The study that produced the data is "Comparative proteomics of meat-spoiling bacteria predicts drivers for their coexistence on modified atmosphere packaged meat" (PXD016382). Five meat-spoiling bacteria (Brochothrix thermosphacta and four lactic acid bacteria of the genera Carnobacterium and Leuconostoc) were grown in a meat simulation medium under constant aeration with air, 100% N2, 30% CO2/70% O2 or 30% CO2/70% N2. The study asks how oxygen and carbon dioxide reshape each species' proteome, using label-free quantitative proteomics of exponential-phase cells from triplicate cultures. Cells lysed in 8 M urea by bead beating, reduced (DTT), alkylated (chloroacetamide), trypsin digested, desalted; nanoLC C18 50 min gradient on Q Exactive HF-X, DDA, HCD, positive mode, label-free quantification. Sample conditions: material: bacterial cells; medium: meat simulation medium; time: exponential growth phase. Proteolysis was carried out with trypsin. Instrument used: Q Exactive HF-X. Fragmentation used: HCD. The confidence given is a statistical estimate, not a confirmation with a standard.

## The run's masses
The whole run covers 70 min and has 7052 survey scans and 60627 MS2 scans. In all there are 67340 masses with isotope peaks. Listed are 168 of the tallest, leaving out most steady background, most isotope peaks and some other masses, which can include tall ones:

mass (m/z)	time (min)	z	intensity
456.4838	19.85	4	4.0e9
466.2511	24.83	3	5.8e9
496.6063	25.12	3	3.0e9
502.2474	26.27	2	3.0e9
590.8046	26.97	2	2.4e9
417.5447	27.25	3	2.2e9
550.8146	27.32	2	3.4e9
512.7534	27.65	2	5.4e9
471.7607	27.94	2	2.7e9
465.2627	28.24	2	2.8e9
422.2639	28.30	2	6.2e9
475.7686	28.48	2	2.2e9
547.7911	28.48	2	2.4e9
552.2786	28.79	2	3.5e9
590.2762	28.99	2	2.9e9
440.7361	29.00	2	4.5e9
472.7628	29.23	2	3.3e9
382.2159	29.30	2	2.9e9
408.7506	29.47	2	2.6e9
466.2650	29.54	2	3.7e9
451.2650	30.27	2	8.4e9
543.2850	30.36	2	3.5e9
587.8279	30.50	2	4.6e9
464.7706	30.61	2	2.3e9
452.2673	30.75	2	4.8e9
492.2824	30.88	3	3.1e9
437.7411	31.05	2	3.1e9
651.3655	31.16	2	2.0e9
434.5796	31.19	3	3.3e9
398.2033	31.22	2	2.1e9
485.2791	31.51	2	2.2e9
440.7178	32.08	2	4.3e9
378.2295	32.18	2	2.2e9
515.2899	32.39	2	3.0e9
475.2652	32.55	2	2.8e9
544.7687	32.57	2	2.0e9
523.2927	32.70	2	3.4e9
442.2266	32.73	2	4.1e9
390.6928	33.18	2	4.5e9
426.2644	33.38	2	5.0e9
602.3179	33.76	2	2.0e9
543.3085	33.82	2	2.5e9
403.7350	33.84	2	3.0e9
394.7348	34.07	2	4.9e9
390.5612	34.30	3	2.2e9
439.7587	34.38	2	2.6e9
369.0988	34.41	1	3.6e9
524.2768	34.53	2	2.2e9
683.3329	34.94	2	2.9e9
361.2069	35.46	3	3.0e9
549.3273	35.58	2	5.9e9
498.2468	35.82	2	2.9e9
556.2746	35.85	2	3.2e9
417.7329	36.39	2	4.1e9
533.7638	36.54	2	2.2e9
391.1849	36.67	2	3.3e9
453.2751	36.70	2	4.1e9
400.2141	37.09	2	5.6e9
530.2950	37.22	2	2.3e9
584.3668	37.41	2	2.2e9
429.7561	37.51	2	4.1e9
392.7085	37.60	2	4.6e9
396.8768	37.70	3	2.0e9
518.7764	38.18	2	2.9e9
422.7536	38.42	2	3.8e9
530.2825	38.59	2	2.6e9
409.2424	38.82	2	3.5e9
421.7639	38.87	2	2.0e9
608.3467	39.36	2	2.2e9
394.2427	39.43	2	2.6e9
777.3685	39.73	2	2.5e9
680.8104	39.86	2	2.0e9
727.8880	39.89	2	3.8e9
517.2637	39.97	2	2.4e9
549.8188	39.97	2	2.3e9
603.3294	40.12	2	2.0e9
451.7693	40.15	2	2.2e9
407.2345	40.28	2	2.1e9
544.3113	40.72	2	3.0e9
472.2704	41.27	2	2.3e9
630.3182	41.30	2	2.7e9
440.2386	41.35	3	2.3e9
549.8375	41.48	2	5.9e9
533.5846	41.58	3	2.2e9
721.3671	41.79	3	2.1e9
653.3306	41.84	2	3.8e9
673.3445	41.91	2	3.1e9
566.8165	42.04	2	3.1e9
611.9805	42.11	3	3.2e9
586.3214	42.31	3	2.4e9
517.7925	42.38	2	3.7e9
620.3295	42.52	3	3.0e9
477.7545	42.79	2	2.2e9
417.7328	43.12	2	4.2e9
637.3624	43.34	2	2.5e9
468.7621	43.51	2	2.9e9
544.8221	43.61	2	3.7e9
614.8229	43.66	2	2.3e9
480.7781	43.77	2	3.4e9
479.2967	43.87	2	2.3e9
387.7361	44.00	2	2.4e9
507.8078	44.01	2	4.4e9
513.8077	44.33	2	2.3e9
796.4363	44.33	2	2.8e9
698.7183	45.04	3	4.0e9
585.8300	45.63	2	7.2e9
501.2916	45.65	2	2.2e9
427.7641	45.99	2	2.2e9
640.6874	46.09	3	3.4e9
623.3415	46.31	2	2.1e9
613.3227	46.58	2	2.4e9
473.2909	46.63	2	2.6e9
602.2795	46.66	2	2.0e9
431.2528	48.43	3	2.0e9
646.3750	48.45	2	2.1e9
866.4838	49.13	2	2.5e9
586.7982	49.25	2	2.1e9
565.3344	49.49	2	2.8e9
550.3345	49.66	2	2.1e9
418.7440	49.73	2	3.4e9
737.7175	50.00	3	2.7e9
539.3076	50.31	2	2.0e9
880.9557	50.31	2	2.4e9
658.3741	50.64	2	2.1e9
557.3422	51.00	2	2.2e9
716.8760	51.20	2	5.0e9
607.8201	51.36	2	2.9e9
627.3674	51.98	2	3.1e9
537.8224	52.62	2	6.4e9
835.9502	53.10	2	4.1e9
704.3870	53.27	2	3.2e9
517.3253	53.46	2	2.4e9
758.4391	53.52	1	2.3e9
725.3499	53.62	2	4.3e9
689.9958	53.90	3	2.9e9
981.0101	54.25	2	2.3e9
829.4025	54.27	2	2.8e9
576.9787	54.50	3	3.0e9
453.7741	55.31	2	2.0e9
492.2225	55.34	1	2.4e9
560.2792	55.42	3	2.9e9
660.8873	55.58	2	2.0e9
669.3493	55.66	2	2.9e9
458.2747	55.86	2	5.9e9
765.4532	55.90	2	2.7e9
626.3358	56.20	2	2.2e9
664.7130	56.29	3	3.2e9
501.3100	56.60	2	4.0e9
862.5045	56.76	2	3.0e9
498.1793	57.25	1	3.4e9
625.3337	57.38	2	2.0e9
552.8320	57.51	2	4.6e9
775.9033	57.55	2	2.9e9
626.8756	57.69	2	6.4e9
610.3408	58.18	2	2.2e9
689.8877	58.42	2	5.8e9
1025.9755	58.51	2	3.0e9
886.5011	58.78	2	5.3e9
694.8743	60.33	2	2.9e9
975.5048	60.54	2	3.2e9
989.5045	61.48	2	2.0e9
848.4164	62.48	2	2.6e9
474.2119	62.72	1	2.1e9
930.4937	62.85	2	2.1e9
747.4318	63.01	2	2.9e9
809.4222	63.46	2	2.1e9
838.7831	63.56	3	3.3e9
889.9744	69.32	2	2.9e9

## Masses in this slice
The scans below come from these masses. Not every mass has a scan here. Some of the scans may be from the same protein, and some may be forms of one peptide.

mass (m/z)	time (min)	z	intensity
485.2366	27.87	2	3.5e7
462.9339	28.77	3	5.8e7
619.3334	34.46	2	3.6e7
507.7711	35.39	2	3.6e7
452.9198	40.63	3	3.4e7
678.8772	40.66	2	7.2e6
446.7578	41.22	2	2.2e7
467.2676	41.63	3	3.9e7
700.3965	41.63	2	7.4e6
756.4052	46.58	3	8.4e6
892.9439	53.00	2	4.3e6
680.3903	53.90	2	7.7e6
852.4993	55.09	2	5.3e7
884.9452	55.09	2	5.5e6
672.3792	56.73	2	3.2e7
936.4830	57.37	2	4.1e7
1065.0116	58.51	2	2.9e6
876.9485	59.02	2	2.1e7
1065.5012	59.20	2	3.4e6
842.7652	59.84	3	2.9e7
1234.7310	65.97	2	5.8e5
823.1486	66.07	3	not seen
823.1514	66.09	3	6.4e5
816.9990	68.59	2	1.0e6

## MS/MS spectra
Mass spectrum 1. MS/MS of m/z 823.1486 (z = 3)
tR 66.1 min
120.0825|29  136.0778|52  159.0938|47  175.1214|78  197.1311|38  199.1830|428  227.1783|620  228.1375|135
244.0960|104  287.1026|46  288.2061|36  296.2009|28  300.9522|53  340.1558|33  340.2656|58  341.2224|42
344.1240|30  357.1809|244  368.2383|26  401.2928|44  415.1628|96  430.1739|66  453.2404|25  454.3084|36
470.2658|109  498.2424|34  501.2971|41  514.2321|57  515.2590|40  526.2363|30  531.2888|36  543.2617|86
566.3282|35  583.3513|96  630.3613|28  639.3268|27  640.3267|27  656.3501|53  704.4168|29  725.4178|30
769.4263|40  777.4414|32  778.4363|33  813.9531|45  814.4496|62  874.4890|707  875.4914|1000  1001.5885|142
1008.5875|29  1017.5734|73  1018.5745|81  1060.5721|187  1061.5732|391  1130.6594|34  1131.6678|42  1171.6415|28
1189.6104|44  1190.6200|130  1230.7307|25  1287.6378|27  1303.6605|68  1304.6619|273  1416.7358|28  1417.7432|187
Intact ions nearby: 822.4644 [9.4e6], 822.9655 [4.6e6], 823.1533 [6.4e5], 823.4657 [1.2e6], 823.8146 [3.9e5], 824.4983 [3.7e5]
Matches: {"VLLGDQTPIAYPVVPTVAFTLPR": "60%", "something unlisted": "40%"}
Protein: NAD(P)/FAD-dependent oxidoreductase (KIJ07_01165, A0ABS7V1U9), if the peptide is right
Matched peaks:
175.12	y1
704.42	y6
1001.59	y9
501.30	y9++
1008.59	b10
1171.64	b11
368.24	y3-NH3
120.08	immonium F
136.08	immonium Y
Probable co-eluting peptide: IIINEWPFNDILR, 2+, precursor 821.96. Ions: b2 227.18, y2 288.21, b3 340.27, y3 401.29, b4 454.31, b5 583.35, y5 630.36, y7 874.49, y8 1060.57, y9 1189.61, y10 1303.66, y11 1416.74

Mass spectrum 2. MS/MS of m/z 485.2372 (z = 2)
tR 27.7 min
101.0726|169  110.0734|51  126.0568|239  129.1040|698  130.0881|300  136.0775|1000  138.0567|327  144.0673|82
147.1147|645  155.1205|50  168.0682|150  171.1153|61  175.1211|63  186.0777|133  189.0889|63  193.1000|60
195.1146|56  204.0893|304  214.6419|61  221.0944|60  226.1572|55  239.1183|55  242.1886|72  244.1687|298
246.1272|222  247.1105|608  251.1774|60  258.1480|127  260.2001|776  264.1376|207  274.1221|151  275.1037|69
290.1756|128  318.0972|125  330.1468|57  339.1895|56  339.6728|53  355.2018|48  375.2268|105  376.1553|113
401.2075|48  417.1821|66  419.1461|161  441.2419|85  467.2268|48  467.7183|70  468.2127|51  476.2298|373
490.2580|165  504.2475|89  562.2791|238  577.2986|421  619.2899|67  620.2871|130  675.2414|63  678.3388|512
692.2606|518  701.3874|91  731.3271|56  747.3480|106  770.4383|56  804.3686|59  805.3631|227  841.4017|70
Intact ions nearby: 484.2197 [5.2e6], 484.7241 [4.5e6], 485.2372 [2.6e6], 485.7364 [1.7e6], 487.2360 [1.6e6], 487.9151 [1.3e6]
Matches: {"QYTSDDIK": "99%"}
Protein: NAD(P)/FAD-dependent oxidoreductase (KIJ07_01165, A0ABS7V1U9)
Matched peaks:
147.11	y1
260.20	y2
375.23	y3
490.26	y4
678.34	y6
339.67	y6++
841.40	y7
129.10	y1-H2O
130.09	y1-NH3
242.19	y2-H2O
274.12	b2-H2O
275.10	b2-NH3
376.16	b3-NH3
692.26	b6-H2O
101.07	a1
264.14	a2
476.23	p-H2O++
189.09	int. TS
318.10	int. SDD
419.15	int. TSDD
136.08	immonium Y

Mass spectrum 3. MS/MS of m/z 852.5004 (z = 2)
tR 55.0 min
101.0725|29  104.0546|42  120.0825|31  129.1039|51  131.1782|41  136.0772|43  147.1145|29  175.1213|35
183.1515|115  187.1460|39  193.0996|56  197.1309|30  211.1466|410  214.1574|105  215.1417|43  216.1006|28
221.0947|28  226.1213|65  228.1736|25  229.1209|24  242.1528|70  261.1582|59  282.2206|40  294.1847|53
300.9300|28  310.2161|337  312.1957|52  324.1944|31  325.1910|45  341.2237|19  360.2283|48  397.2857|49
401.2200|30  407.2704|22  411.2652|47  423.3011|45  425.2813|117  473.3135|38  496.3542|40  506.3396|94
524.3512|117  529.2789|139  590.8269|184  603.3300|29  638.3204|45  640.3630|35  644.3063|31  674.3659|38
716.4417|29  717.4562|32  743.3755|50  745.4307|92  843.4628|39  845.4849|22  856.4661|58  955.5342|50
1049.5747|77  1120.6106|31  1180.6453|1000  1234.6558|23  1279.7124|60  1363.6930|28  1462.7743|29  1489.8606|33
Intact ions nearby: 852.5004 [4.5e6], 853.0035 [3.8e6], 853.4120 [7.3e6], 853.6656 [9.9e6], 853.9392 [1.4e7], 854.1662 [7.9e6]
Matches: {"LTPLVPQVIVDQPER": "99%"}
Protein: Ribosomal RNA small subunit methyltransferase A (rsmA, A0AB35G2R0)
Matched peaks:
175.12	y1
401.22	y3
529.28	y4
644.31	y5
743.38	y6
856.47	y7
955.53	y8
1180.65	y10
590.83	y10++
1279.71	y11
640.36	y11++
1489.86	y13
745.43	y13++
215.14	b2
312.20	b3
425.28	b4
524.35	b5
197.13	b2-H2O
294.18	b3-H2O
407.27	b4-H2O
506.34	b5-H2O
187.15	a2
397.29	a4
496.35	a5
183.15	int. PL-CO
211.15	int. PL
226.12	int. PQ
310.22	int. PLV
325.19	int. VPQ
341.22	int. QVI
411.27	int. TPLV
101.07	immonium Q

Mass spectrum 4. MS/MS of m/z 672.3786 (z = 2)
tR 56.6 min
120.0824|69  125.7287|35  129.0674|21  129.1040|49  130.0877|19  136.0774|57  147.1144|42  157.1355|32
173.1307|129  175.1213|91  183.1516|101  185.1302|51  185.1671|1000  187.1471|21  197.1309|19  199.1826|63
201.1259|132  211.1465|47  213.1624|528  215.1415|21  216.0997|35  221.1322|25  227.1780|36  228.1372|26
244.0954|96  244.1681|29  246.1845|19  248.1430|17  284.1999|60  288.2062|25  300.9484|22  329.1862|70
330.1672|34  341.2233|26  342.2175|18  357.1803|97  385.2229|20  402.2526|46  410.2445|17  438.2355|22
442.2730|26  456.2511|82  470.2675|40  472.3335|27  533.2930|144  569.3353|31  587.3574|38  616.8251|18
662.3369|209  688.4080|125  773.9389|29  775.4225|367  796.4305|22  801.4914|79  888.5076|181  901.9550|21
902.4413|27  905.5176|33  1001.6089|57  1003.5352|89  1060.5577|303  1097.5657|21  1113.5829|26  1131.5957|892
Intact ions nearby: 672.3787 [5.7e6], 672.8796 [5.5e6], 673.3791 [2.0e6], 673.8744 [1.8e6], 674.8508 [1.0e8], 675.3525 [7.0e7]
Matches: {"VIAGDILEMNLR": "99%"}
Protein: Ribosomal RNA small subunit methyltransferase A (rsmA, A0AB35G2R0)
Matched peaks:
175.12	y1
288.21	y2
402.25	y3
533.29	y4
662.34	y5
775.42	y6
888.51	y7
1003.54	y8
1060.56	y9
1131.60	y10
213.16	b2
284.20	b3
341.22	b4
456.25	b5
569.34	b6
385.22	y3-NH3
1113.58	y10-H2O
438.24	b5-H2O
185.17	a2
129.07	int. AG
157.14	int. IA-CO
185.13	int. IA
199.18	int. IL-CO
227.18	int. IL
228.14	int. NL
244.10	int. AGD
357.18	int. IAGD

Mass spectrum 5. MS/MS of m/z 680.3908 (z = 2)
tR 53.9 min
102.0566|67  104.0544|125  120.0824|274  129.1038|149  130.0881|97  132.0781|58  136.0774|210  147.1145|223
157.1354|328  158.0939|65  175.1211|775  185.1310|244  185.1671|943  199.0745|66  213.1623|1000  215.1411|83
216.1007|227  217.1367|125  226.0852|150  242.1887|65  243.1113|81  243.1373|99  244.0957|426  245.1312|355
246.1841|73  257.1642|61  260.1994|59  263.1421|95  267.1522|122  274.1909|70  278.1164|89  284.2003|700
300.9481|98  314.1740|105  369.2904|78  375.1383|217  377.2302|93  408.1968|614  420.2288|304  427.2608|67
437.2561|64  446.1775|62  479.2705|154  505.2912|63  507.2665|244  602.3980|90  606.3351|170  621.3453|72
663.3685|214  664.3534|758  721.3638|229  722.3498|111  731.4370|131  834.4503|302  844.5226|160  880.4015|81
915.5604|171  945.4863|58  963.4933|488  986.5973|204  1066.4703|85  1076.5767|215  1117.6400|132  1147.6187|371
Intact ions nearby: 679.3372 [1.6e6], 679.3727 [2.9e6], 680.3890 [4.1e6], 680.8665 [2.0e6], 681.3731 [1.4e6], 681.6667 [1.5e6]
Matches: {"VLAIEIDTQMVK": "99%"}
Protein: Ribosomal RNA small subunit methyltransferase A (rsmA, A0AB35G2R0)
Matched peaks:
147.11	y1
246.18	y2
377.23	y3
505.29	y4
606.34	y5
721.36	y6
834.45	y7
963.49	y8
1076.58	y9
1147.62	y10
213.16	b2
284.20	b3
129.10	y1-H2O
130.09	y1-NH3
945.49	y8-H2O
185.17	a2
314.17	int. AIE
427.26	int. LAIE
102.06	immonium E
104.05	immonium M
Probable co-eluting peptide: NEMAALESAALIK, 2+, precursor 680.87. Ions: b2 244.10, y2 260.20, b3 375.14, b4 446.18, y6 602.40, y7 731.44, y8 844.52, y9 915.56, y10 986.60, y11 1117.64

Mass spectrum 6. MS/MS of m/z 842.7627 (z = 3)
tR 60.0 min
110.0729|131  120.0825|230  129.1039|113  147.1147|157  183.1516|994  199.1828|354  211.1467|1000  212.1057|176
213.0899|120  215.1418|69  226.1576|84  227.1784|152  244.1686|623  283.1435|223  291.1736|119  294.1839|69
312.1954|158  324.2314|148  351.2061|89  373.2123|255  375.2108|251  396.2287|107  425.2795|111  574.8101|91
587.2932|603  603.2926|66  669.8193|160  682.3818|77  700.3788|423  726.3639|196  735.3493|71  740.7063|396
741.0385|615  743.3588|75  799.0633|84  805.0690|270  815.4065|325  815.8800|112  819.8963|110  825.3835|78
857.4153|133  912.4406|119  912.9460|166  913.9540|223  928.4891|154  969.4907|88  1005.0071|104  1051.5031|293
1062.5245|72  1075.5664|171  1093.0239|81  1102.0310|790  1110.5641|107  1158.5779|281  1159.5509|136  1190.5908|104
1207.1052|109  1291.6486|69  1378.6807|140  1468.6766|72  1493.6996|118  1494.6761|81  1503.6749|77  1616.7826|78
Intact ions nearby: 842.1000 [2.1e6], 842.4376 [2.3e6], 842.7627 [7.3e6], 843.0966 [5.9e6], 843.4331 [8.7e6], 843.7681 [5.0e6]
Matches: {"LPITGAELTHDSTDFLDLPDMPK": "99%"}
Protein: NAD(P)/FAD-dependent oxidoreductase (KIJ07_01165, A0ABS7V1U9)
Matched peaks:
147.11	y1
244.17	y2
375.21	y3
587.29	y5
700.38	y6
815.41	y7
928.49	y8
1075.57	y9
1190.59	y10
1291.65	y11
1378.68	y12
1493.70	y13
815.88	y14++
1051.50	y19++
1102.03	y20++
1158.58	y21++
1207.11	y22++
805.07	y22+++
211.15	b2
324.23	b3
425.28	b4
682.38	b7
574.81	b11++
726.36	b14++
913.95	b17++
129.10	y1-H2O
226.16	y2-H2O
1093.02	y20-H2O++
183.15	a2
213.09	int. PD
215.14	int. IT
294.18	int. PIT-H2O
312.20	int. PIT
110.07	immonium H
120.08	immonium F

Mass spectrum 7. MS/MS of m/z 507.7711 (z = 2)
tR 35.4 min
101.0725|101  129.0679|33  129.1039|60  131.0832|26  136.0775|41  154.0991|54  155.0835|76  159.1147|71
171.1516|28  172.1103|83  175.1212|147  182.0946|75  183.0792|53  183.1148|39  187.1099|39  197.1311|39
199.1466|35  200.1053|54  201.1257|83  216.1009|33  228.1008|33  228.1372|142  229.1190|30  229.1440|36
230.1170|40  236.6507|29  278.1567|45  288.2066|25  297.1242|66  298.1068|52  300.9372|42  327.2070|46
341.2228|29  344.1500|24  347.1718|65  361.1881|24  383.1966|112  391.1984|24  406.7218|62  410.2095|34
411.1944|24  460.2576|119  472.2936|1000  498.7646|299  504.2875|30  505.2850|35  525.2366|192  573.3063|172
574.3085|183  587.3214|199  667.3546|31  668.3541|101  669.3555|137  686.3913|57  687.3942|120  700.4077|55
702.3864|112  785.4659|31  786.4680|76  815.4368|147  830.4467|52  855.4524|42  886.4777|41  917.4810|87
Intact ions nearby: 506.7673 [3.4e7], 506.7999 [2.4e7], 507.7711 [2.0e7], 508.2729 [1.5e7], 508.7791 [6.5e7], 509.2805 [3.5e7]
Matches: {"QADIDPSIR": "99%"}
Protein: Ribosomal RNA small subunit methyltransferase A (rsmA, A0AB35G2R0)
Matched peaks:
175.12	y1
288.21	y2
472.29	y4
236.65	y4++
587.32	y5
700.41	y6
815.44	y7
886.48	y8
200.11	b2
228.14	y4-NH3++
182.09	b2-H2O
183.08	b2-NH3
297.12	b3-H2O
298.11	b3-NH3
410.21	b4-H2O
411.19	b4-NH3
525.24	b5-H2O
101.07	a1
172.11	a2
498.76	p-H2O++
183.11	int. SI-H2O
201.13	int. SI
229.12	int. DI
344.15	int. DID
Probable co-eluting peptide: GAVVLPNGTGK, 2+, precursor 506.80. Ions: b2 129.07, b4 327.21, y6 573.31, y7 686.39, y8 785.47

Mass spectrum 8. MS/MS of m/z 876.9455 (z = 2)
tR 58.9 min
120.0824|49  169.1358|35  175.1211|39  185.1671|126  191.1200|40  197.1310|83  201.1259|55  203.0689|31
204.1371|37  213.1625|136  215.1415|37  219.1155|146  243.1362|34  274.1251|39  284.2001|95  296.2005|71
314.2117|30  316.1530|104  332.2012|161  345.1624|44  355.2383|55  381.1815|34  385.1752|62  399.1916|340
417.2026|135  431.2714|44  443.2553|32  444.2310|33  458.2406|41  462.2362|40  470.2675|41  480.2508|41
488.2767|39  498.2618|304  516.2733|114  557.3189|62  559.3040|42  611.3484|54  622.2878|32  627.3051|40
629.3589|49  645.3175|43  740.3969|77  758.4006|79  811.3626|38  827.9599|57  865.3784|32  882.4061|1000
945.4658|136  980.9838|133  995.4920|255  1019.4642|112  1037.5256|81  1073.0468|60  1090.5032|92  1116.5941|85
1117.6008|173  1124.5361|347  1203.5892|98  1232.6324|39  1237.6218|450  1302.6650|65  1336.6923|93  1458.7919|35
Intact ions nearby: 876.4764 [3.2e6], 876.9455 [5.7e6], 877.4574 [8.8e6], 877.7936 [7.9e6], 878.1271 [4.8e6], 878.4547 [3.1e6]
Matches: {"SDLTVIEIPYGQMMR": "99%"}
Protein: NAD(P)/FAD-dependent oxidoreductase (KIJ07_01165, A0ABS7V1U9)
Matched peaks:
175.12	y1
622.29	y5
882.41	y7
995.49	y8
1124.54	y9
1237.62	y10
1336.69	y11
203.07	b2
316.15	b3
417.20	b4
516.27	b5
629.36	b6
758.40	b7
865.38	y7-NH3
399.19	b4-H2O
498.26	b5-H2O
611.35	b6-H2O
740.40	b7-H2O
488.28	a5
197.13	int. LT-H2O
201.13	int. TV
215.14	int. LT
243.14	int. IE
296.20	int. LTV-H2O
314.21	int. LTV
443.26	int. TVIE
Probable co-eluting peptide: IVAAMALAGSENSLVLAHAAYDETGR, 3+, precursor 877.46. Ions: b2 213.16, b3 284.20, b4 355.24, y4 462.24, b6 557.32, y7 811.36, y9 1019.46, y10 1090.50, y11 1203.59, y12 1302.67

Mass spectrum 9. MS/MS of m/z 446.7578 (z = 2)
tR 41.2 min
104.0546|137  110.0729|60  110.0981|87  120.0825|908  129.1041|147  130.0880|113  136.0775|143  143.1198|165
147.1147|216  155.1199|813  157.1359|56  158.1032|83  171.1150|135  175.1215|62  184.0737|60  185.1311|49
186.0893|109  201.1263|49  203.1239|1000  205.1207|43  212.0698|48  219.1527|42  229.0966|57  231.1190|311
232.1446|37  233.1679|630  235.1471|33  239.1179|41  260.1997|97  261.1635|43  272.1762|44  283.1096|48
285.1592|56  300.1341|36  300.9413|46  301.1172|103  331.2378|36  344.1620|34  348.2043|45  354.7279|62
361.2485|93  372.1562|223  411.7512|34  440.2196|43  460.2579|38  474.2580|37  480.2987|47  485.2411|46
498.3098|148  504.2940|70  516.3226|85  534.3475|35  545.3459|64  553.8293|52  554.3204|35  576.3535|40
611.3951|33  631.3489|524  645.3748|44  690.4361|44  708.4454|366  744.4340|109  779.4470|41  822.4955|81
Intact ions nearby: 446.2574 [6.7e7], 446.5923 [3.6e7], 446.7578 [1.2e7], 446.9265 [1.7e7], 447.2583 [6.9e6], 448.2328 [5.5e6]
Matches: {"FIDANALK with an M+1 precursor": "99%"}
Protein: NAD(P)/FAD-dependent oxidoreductase (KIJ07_01165, A0ABS7V1U9)
Matched peaks:
147.11	y1
260.20	y2
331.24	y3
516.32	y5
631.35	y6
744.43	y7
261.16	b2
129.10	y1-H2O
130.09	y1-NH3
233.17	a2
301.12	int. DAN
372.16	int. DANA
120.08	immonium F

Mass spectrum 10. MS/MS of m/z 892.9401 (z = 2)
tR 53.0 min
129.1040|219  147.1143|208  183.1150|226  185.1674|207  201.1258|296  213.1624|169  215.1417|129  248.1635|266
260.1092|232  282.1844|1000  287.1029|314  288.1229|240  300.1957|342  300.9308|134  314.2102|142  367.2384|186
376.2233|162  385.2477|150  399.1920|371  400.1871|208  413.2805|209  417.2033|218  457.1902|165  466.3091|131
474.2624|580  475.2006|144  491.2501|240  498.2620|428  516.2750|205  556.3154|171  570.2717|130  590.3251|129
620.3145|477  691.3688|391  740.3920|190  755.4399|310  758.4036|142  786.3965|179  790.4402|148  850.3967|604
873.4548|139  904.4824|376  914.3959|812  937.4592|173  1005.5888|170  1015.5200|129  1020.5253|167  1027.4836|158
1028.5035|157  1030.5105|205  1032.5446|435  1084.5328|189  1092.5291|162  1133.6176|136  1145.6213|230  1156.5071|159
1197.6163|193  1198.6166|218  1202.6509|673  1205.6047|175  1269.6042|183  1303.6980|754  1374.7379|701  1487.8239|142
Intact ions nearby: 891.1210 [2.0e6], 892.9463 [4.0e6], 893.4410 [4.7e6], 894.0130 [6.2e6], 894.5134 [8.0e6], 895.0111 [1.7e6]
Relative to scan 8, this peptide measures about 31.99 Da heavier. Recurring here: scan 8's b4, b5 and b7. Moved by the same mass: scan 8's y7 to 914.40, y8 to 1027.48, y10 to 1269.60.
Matches: {"SDLTVIEIPYGQM[Oxidation]M[Oxidation]R": "85%", "something unlisted": "15%"}
Protein: NAD(P)/FAD-dependent oxidoreductase (KIJ07_01165, A0ABS7V1U9)
Matched peaks:
914.40	y7
1027.48	y8
1269.60	y10
417.20	b4
516.28	b5
758.40	b7
850.40	y7-CH4SO
1092.53	y9-CH4SO
399.19	b4-H2O
498.26	b5-H2O
740.39	b7-H2O

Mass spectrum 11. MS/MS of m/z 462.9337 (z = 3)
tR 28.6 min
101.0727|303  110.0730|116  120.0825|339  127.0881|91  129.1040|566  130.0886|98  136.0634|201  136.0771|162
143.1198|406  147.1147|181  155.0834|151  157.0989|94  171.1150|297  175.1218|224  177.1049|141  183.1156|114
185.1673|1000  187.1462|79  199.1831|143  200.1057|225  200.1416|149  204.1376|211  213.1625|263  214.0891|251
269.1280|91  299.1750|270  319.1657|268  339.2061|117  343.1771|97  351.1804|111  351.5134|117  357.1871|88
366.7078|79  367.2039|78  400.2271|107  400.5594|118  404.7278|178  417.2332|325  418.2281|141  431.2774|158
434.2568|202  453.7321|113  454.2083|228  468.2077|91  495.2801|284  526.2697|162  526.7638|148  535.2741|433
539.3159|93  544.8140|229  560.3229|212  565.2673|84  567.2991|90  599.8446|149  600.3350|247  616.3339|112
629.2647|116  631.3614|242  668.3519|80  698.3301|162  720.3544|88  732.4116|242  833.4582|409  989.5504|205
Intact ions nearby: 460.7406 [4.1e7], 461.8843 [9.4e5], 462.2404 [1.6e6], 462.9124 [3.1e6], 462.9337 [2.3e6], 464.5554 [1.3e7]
Matches: {"VAQVGVTTAEAGKR": "99%"}
Protein: NAD(P)/FAD-dependent oxidoreductase (KIJ07_01165, A0ABS7V1U9)
Matched peaks:
175.12	y1
431.28	y4
560.32	y5
631.36	y6
732.41	y7
366.71	y7++
833.46	y8
417.23	y8++
989.55	y10
495.28	y10++
544.81	y11++
171.12	b2
299.18	b3
599.84	y12-H2O++
600.34	y12-NH3++
143.12	a2
101.07	immonium Q

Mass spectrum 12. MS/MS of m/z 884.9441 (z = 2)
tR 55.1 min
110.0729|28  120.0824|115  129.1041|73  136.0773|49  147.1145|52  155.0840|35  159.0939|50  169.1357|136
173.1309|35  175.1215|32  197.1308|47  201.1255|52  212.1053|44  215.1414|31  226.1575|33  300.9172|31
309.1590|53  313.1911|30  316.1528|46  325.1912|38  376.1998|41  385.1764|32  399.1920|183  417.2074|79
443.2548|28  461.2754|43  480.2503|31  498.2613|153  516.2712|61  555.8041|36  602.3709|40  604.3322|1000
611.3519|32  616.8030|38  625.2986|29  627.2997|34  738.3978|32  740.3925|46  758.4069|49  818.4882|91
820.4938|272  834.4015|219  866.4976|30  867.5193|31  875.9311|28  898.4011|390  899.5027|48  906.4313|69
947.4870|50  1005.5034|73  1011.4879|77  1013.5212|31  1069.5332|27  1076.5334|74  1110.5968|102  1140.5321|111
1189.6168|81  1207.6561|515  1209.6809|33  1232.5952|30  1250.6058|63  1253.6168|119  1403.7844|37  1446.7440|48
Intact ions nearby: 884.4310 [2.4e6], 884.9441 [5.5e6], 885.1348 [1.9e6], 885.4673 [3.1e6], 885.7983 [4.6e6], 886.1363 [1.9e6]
Matches: {"SDLTVIEIPYGQM[Oxidation]MR": "50%", "SDLTVIEIPYGQMM[Oxidation]R": "40%"}
Same sequence; the site is what is uncertain.
Protein: NAD(P)/FAD-dependent oxidoreductase (KIJ07_01165, A0ABS7V1U9)
Matched peaks (first sequence):
175.12	y1
898.40	y7
1011.49	y8
1140.53	y9
1253.62	y10
316.15	b3
417.21	b4
516.27	b5
758.41	b7
834.40	y7-CH4SO
947.49	y8-CH4SO
1076.53	y9-CH4SO
1189.62	y10-CH4SO
399.19	b4-H2O
498.26	b5-H2O
611.35	b6-H2O
740.39	b7-H2O
875.93	p-H2O++
443.25	int. TVIE
136.08	immonium Y
Probable co-eluting peptide: TSM[Oxidation]DKLDVVTSGPVPPNPAELLGSGR, 3+, precursor 885.13. Ions: y4 376.20, y6 602.37, y9 899.50, b8 906.43, b9 1005.50, y11 1110.60, y12 1207.66, b12 1250.61, y14 1403.78

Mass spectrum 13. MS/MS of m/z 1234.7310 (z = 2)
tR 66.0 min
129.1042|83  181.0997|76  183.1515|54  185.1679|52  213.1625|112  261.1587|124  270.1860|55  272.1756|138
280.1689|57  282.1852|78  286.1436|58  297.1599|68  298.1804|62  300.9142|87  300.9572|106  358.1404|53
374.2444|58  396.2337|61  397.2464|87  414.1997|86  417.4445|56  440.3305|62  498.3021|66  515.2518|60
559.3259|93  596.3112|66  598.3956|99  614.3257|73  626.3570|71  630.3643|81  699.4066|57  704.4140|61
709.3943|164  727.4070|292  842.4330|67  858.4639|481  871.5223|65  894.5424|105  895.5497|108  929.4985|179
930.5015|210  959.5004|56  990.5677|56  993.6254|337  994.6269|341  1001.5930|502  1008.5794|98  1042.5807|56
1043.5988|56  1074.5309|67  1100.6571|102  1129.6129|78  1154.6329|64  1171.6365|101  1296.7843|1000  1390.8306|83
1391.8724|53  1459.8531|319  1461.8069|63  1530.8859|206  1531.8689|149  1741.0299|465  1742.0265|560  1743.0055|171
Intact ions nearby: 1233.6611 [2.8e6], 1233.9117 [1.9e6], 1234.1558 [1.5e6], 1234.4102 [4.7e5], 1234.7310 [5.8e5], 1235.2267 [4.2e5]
Matches: {"VLLGDQTPIAYPVVPTVAFTLPR with an M+1 precursor": "90%"}
Protein: NAD(P)/FAD-dependent oxidoreductase (KIJ07_01165, A0ABS7V1U9)
Matched peaks:
272.18	y2
704.41	y6
1001.59	y9
1100.66	y10
1296.78	y12
1459.85	y13
1530.89	y14
1741.03	y16
213.16	b2
498.30	b5
626.36	b6
727.41	b7
1008.58	b10
1171.64	b11
709.39	b7-H2O
990.57	b10-H2O
1154.63	b11-NH3
185.17	a2
280.17	int. VPT-H2O
282.19	int. PIA
286.14	int. LGD
298.18	int. VPT
397.25	int. VVPT
1742.03	y16 iso1

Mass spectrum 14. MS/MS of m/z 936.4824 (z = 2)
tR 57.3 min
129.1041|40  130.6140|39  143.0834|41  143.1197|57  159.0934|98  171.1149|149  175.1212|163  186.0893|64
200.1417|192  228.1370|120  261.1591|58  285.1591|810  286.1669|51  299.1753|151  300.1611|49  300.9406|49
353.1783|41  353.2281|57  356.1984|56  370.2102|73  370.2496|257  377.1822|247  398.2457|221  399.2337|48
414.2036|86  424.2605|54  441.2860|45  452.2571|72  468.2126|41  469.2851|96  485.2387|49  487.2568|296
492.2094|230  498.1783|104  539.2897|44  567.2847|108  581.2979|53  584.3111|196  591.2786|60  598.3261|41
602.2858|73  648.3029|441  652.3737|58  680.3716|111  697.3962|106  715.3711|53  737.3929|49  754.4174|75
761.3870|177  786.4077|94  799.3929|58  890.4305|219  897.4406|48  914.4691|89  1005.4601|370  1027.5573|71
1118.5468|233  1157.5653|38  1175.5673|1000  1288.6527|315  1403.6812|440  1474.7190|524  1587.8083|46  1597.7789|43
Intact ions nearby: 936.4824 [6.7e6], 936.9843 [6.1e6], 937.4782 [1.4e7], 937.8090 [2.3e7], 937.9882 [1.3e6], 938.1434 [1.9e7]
Matches: {"VANIADLGLDEIGVDSDR": "99%"}
Protein: NAD(P)/FAD-dependent oxidoreductase (KIJ07_01165, A0ABS7V1U9)
Matched peaks:
175.12	y1
377.18	y3
492.21	y4
591.28	y5
648.30	y6
761.39	y7
890.43	y8
1005.46	y9
1118.55	y10
1175.57	y11
1288.65	y12
1403.68	y13
1474.72	y14
1587.81	y15
171.11	b2
285.16	b3
398.25	b4
469.29	b5
584.31	b6
697.40	b7
754.42	b8
1157.57	y11-H2O
452.26	b5-NH3
567.28	b6-NH3
680.37	b7-NH3
737.39	b8-NH3
143.12	a2
370.25	a4
441.29	a5
186.09	int. AN
200.14	int. NI-CO
228.14	int. NI
299.18	int. ANI
300.16	int. IAD
370.21	int. ANIA
414.20	int. NIAD

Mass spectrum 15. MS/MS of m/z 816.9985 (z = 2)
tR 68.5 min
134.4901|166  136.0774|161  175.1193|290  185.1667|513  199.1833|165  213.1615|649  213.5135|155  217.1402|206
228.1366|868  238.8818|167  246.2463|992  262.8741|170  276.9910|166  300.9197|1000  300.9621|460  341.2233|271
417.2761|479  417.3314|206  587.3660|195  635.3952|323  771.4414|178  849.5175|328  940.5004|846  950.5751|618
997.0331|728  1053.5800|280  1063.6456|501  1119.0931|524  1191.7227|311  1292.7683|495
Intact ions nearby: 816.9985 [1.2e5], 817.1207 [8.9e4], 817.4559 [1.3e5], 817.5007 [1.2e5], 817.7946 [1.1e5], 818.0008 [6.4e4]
Matches: {"LNLTQLTTLYLALR": "99%"}
Protein: Ribosomal RNA small subunit methyltransferase A (rsmA, A0AB35G2R0)
Matched peaks:
175.12	y1
635.40	y5
849.52	y7
950.58	y8
1063.65	y9
1191.72	y10
1292.77	y11
228.14	b2
341.22	b3
587.37	y10-H2O++
136.08	immonium Y

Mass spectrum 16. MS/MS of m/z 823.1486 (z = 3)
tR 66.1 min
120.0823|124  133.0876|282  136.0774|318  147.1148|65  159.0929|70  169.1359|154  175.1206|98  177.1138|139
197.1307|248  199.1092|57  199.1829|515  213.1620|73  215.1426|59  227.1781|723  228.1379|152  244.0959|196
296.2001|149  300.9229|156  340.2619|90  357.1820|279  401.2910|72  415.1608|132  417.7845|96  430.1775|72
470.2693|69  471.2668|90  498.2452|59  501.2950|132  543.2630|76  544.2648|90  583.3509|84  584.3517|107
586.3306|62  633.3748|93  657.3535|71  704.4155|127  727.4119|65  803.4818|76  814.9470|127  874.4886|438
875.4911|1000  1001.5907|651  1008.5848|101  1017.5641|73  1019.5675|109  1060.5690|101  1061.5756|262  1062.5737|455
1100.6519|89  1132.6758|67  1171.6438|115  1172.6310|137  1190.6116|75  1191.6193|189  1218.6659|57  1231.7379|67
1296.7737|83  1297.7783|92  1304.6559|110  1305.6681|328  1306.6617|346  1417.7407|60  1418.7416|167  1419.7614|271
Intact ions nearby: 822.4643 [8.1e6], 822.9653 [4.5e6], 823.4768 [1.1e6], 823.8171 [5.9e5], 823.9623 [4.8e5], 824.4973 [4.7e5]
Matches: {"VLLGDQTPIAYPVVPTVAFTLPR": "90%"}
Protein: NAD(P)/FAD-dependent oxidoreductase (KIJ07_01165, A0ABS7V1U9)
Matched peaks:
175.12	y1
633.37	y5
704.42	y6
803.48	y7
1001.59	y9
501.30	y9++
1100.65	y10
1296.77	y12
213.16	b2
727.41	b7
1008.58	b10
1171.64	b11
1062.57	y20-H2O++
296.20	int. PVV
120.08	immonium F
136.08	immonium Y
1297.78	y12 iso1
Probable co-eluting peptide: IIINEWPFNDILR, 2+, precursor 821.96. Ions: b2 227.18, b3 340.26, y3 401.29, b5 583.35, y7 874.49, y8 1060.57

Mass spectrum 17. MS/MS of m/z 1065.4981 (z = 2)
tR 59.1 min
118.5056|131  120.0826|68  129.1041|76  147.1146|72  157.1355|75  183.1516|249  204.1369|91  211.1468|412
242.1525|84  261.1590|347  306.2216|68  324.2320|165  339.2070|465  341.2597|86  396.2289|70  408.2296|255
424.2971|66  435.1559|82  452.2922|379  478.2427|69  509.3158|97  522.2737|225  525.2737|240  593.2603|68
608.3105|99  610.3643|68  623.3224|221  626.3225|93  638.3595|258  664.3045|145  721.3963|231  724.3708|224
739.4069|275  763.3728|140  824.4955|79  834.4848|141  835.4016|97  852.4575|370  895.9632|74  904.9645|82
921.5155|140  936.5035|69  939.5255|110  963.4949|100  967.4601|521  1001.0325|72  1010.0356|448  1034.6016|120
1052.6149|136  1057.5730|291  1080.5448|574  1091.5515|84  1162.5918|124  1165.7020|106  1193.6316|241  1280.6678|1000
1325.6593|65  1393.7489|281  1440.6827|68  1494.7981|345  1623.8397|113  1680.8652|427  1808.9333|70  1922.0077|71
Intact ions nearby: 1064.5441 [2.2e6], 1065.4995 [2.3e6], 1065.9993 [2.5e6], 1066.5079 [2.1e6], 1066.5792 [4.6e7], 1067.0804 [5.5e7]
Matches: {"ALN[Deamidated]GFDADYAQTVVADMAEK": "80%", "something unlisted": "20%"}
Protein: NAD(P)/FAD-dependent oxidoreductase (KIJ07_01165, A0ABS7V1U9), if the peptide is right
Matched peaks:
147.11	y1
478.24	y4
664.30	y6
763.37	y7
963.49	y9
1091.55	y10
1162.59	y11
1325.66	y12
1440.68	y13
129.10	y1-H2O
157.14	a2
120.08	immonium F

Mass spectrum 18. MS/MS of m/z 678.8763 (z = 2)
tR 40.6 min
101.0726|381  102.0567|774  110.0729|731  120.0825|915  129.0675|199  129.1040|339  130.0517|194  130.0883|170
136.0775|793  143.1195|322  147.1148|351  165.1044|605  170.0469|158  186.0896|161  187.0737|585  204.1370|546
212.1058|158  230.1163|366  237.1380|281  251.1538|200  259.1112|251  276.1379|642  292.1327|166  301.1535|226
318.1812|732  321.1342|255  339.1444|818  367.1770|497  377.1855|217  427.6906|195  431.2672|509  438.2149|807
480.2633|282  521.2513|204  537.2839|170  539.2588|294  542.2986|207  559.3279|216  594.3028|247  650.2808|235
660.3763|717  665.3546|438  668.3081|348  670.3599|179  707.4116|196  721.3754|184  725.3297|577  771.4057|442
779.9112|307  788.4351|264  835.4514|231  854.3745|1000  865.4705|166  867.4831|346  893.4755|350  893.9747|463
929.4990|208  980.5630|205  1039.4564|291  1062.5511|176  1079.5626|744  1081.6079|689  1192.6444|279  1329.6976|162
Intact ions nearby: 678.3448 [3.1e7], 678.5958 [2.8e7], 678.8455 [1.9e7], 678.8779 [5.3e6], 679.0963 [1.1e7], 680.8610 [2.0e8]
Matches: {"FQTLNDVHAAIK": "90%"}
Protein: NAD(P)/FAD-dependent oxidoreductase (KIJ07_01165, A0ABS7V1U9)
Matched peaks:
147.11	y1
867.48	y8
980.56	y9
1081.61	y10
276.14	b2
377.19	b3
129.10	y1-H2O
130.09	y1-NH3
1192.64	y11-NH3
259.11	b2-NH3
670.36	p-NH3++
101.07	immonium Q
110.07	immonium H
120.08	immonium F
Probable co-eluting peptide: NSHVTEGEAGGITQHIGAYQTQLNGK, 4+, precursor 678.34. Ions: y2 204.14, y3 318.18, b3 339.14, y4 431.27, b4 438.21, y5 559.33, y6 660.38, b6 668.31, b7 725.33, y7 788.44, b8 854.37, b11 1039.46, y10 1079.56

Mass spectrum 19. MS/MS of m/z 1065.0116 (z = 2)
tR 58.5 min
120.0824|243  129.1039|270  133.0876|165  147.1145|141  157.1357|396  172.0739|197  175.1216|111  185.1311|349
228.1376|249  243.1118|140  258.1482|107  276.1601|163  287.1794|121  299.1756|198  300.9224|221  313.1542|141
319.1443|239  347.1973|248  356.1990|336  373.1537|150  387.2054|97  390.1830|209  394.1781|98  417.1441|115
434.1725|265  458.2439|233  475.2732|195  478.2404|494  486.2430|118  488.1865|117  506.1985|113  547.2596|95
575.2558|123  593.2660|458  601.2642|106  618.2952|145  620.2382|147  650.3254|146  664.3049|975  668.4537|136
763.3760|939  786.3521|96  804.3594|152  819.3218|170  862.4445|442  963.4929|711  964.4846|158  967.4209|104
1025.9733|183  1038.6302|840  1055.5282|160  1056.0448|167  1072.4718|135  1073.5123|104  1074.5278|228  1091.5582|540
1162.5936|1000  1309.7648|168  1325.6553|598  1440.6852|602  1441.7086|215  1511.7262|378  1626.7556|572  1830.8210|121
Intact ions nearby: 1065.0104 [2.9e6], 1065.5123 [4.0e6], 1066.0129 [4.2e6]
Matches: {"ALNGFDADYAQTVVADMAEK": "99%"}
Protein: NAD(P)/FAD-dependent oxidoreductase (KIJ07_01165, A0ABS7V1U9)
Matched peaks:
147.11	y1
276.16	y2
347.20	y3
478.24	y4
593.27	y5
664.30	y6
763.38	y7
862.44	y8
963.49	y9
1091.56	y10
1162.59	y11
1325.66	y12
1440.69	y13
1511.73	y14
1626.76	y15
185.13	b2
299.18	b3
356.20	b4
618.30	b6
804.36	b8
967.42	b9
129.10	y1-H2O
258.15	y2-H2O
575.26	y5-H2O
1074.53	y10-NH3
486.24	b5-NH3
601.26	b6-NH3
786.35	b8-H2O
157.14	a2
172.07	int. NG
228.14	int. LN
319.14	int. NGF
434.17	int. NGFD
120.08	immonium F

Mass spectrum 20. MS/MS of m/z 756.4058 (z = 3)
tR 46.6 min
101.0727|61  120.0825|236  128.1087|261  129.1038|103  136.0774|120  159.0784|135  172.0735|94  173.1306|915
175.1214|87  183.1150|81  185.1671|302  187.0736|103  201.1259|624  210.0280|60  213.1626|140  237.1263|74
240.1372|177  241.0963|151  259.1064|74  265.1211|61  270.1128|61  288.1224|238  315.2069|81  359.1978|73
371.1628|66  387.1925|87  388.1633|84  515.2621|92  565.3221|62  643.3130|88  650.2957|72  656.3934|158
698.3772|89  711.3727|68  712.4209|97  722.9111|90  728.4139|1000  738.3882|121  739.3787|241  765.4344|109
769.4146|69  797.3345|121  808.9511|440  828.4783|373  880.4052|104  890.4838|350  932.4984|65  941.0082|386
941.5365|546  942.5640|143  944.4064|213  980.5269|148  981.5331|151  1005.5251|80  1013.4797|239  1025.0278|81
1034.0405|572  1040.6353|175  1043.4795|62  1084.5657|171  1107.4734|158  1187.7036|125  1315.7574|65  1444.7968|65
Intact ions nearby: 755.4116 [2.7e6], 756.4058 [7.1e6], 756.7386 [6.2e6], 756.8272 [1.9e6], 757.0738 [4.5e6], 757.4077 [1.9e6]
Matches: {"VTGETYTAEQFVIATGQRPAK": "99%"}
Protein: NAD(P)/FAD-dependent oxidoreductase (KIJ07_01165, A0ABS7V1U9)
Matched peaks:
315.21	y3
656.39	y6
828.48	y8
1040.64	y10
1187.70	y11
1315.76	y12
1444.80	y13
722.91	y13++
808.95	y15++
890.48	y16++
941.01	y17++
1005.53	y18++
1034.04	y19++
1084.57	y20++
201.13	b2
387.19	b4
129.10	y1-H2O
932.50	y17-NH3++
1025.03	y19-H2O++
183.12	b2-H2O
240.14	b3-H2O
173.13	a2
359.20	a4
159.08	int. TG
185.17	int. VI-CO
187.07	int. GE
213.16	int. VI
237.13	int. TY-CO
265.12	int. TY
270.11	int. TGE-H2O
288.12	int. TGE
101.07	immonium Q
120.08	immonium F
136.08	immonium Y

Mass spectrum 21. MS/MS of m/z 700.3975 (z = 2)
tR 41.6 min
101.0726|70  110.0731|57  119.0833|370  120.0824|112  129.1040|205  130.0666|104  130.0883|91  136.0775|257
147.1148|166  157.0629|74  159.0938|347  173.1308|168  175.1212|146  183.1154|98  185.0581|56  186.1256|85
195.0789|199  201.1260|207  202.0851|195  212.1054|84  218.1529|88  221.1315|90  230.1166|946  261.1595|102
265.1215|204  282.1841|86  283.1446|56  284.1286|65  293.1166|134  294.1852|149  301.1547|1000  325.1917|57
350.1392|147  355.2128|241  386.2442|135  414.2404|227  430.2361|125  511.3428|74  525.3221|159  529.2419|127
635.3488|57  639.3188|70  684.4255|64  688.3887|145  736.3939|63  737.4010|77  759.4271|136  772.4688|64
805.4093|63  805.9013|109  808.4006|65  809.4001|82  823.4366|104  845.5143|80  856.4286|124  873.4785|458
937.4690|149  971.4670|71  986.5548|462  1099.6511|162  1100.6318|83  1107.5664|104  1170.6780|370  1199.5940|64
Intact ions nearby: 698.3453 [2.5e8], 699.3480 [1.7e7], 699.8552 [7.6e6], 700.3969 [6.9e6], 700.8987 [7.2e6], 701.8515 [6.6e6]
Matches: {"TQAILNAYGLHAK": "99%"}
Protein: Ribosomal RNA small subunit methyltransferase A (rsmA, A0AB35G2R0)
Matched peaks:
147.11	y1
218.15	y2
355.21	y3
525.32	y5
688.39	y6
759.43	y7
986.55	y9
1170.68	y11
230.12	b2
301.15	b3
414.24	b4
129.10	y1-H2O
130.09	y1-NH3
201.13	y2-NH3
212.11	b2-H2O
283.14	b3-H2O
284.13	b3-NH3
386.24	a4
101.07	immonium Q
110.07	immonium H
136.08	immonium Y

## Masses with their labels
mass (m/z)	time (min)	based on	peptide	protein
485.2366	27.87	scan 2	QYTSDDIK	NAD(P)/FAD-dependent oxidoreductase (A0ABS7V1U9)
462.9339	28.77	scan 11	VAQVGVTTAEAGKR	NAD(P)/FAD-dependent oxidoreductase (A0ABS7V1U9)
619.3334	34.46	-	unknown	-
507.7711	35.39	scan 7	QADIDPSIR	rsmA
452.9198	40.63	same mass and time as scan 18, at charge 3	FQTLNDVHAAIK	NAD(P)/FAD-dependent oxidoreductase (A0ABS7V1U9)
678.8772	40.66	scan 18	FQTLNDVHAAIK	NAD(P)/FAD-dependent oxidoreductase (A0ABS7V1U9)
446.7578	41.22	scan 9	FIDANALK with an M+1 precursor	NAD(P)/FAD-dependent oxidoreductase (A0ABS7V1U9)
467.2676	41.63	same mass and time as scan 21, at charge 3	TQAILNAYGLHAK	rsmA
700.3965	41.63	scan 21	TQAILNAYGLHAK	rsmA
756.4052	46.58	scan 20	VTGETYTAEQFVIATGQRPAK	NAD(P)/FAD-dependent oxidoreductase (A0ABS7V1U9)
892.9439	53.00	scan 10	SDLTVIEIPYGQM[Oxidation]M[Oxidation]R	NAD(P)/FAD-dependent oxidoreductase (A0ABS7V1U9)
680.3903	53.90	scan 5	VLAIEIDTQMVK	rsmA
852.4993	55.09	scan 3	LTPLVPQVIVDQPER	rsmA
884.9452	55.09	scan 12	SDLTVIEIPYGQM[Oxidation]MR (site uncertain)	NAD(P)/FAD-dependent oxidoreductase (A0ABS7V1U9)
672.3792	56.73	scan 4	VIAGDILEMNLR	rsmA
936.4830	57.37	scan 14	VANIADLGLDEIGVDSDR	NAD(P)/FAD-dependent oxidoreductase (A0ABS7V1U9)
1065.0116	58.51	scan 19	ALNGFDADYAQTVVADMAEK	NAD(P)/FAD-dependent oxidoreductase (A0ABS7V1U9)
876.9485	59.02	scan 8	SDLTVIEIPYGQMMR	NAD(P)/FAD-dependent oxidoreductase (A0ABS7V1U9)
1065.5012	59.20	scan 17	ALN[Deamidated]GFDADYAQTVVADMAEK (uncertain)	NAD(P)/FAD-dependent oxidoreductase (A0ABS7V1U9), if the peptide is right
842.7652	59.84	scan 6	LPITGAELTHDSTDFLDLPDMPK	NAD(P)/FAD-dependent oxidoreductase (A0ABS7V1U9)
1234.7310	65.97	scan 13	VLLGDQTPIAYPVVPTVAFTLPR with an M+1 precursor	NAD(P)/FAD-dependent oxidoreductase (A0ABS7V1U9)
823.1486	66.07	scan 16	VLLGDQTPIAYPVVPTVAFTLPR	NAD(P)/FAD-dependent oxidoreductase (A0ABS7V1U9)
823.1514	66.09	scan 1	VLLGDQTPIAYPVVPTVAFTLPR (uncertain)	NAD(P)/FAD-dependent oxidoreductase (A0ABS7V1U9), if the peptide is right
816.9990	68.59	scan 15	LNLTQLTTLYLALR	rsmA

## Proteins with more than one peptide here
- Scans 2, 6, 8, 9, 10, 11, 12, 13, 14, 16, 18, 19 and 20: 10 peptides of NAD(P)/FAD-dependent oxidoreductase (KIJ07_01165, A0ABS7V1U9). These scans cover residues 113-164, 198-217, 260-277, 321-384 and 417-424 of its 446 residues. Scans 1 and 17 may belong here too.
- Scans 3, 4, 5, 7, 15 and 21: 6 peptides of Ribosomal RNA small subunit methyltransferase A (rsmA, A0AB35G2R0). These scans cover residues 13-25, 75-86, 100-111, 210-224, 264-272 and 276-289 of its 295 residues.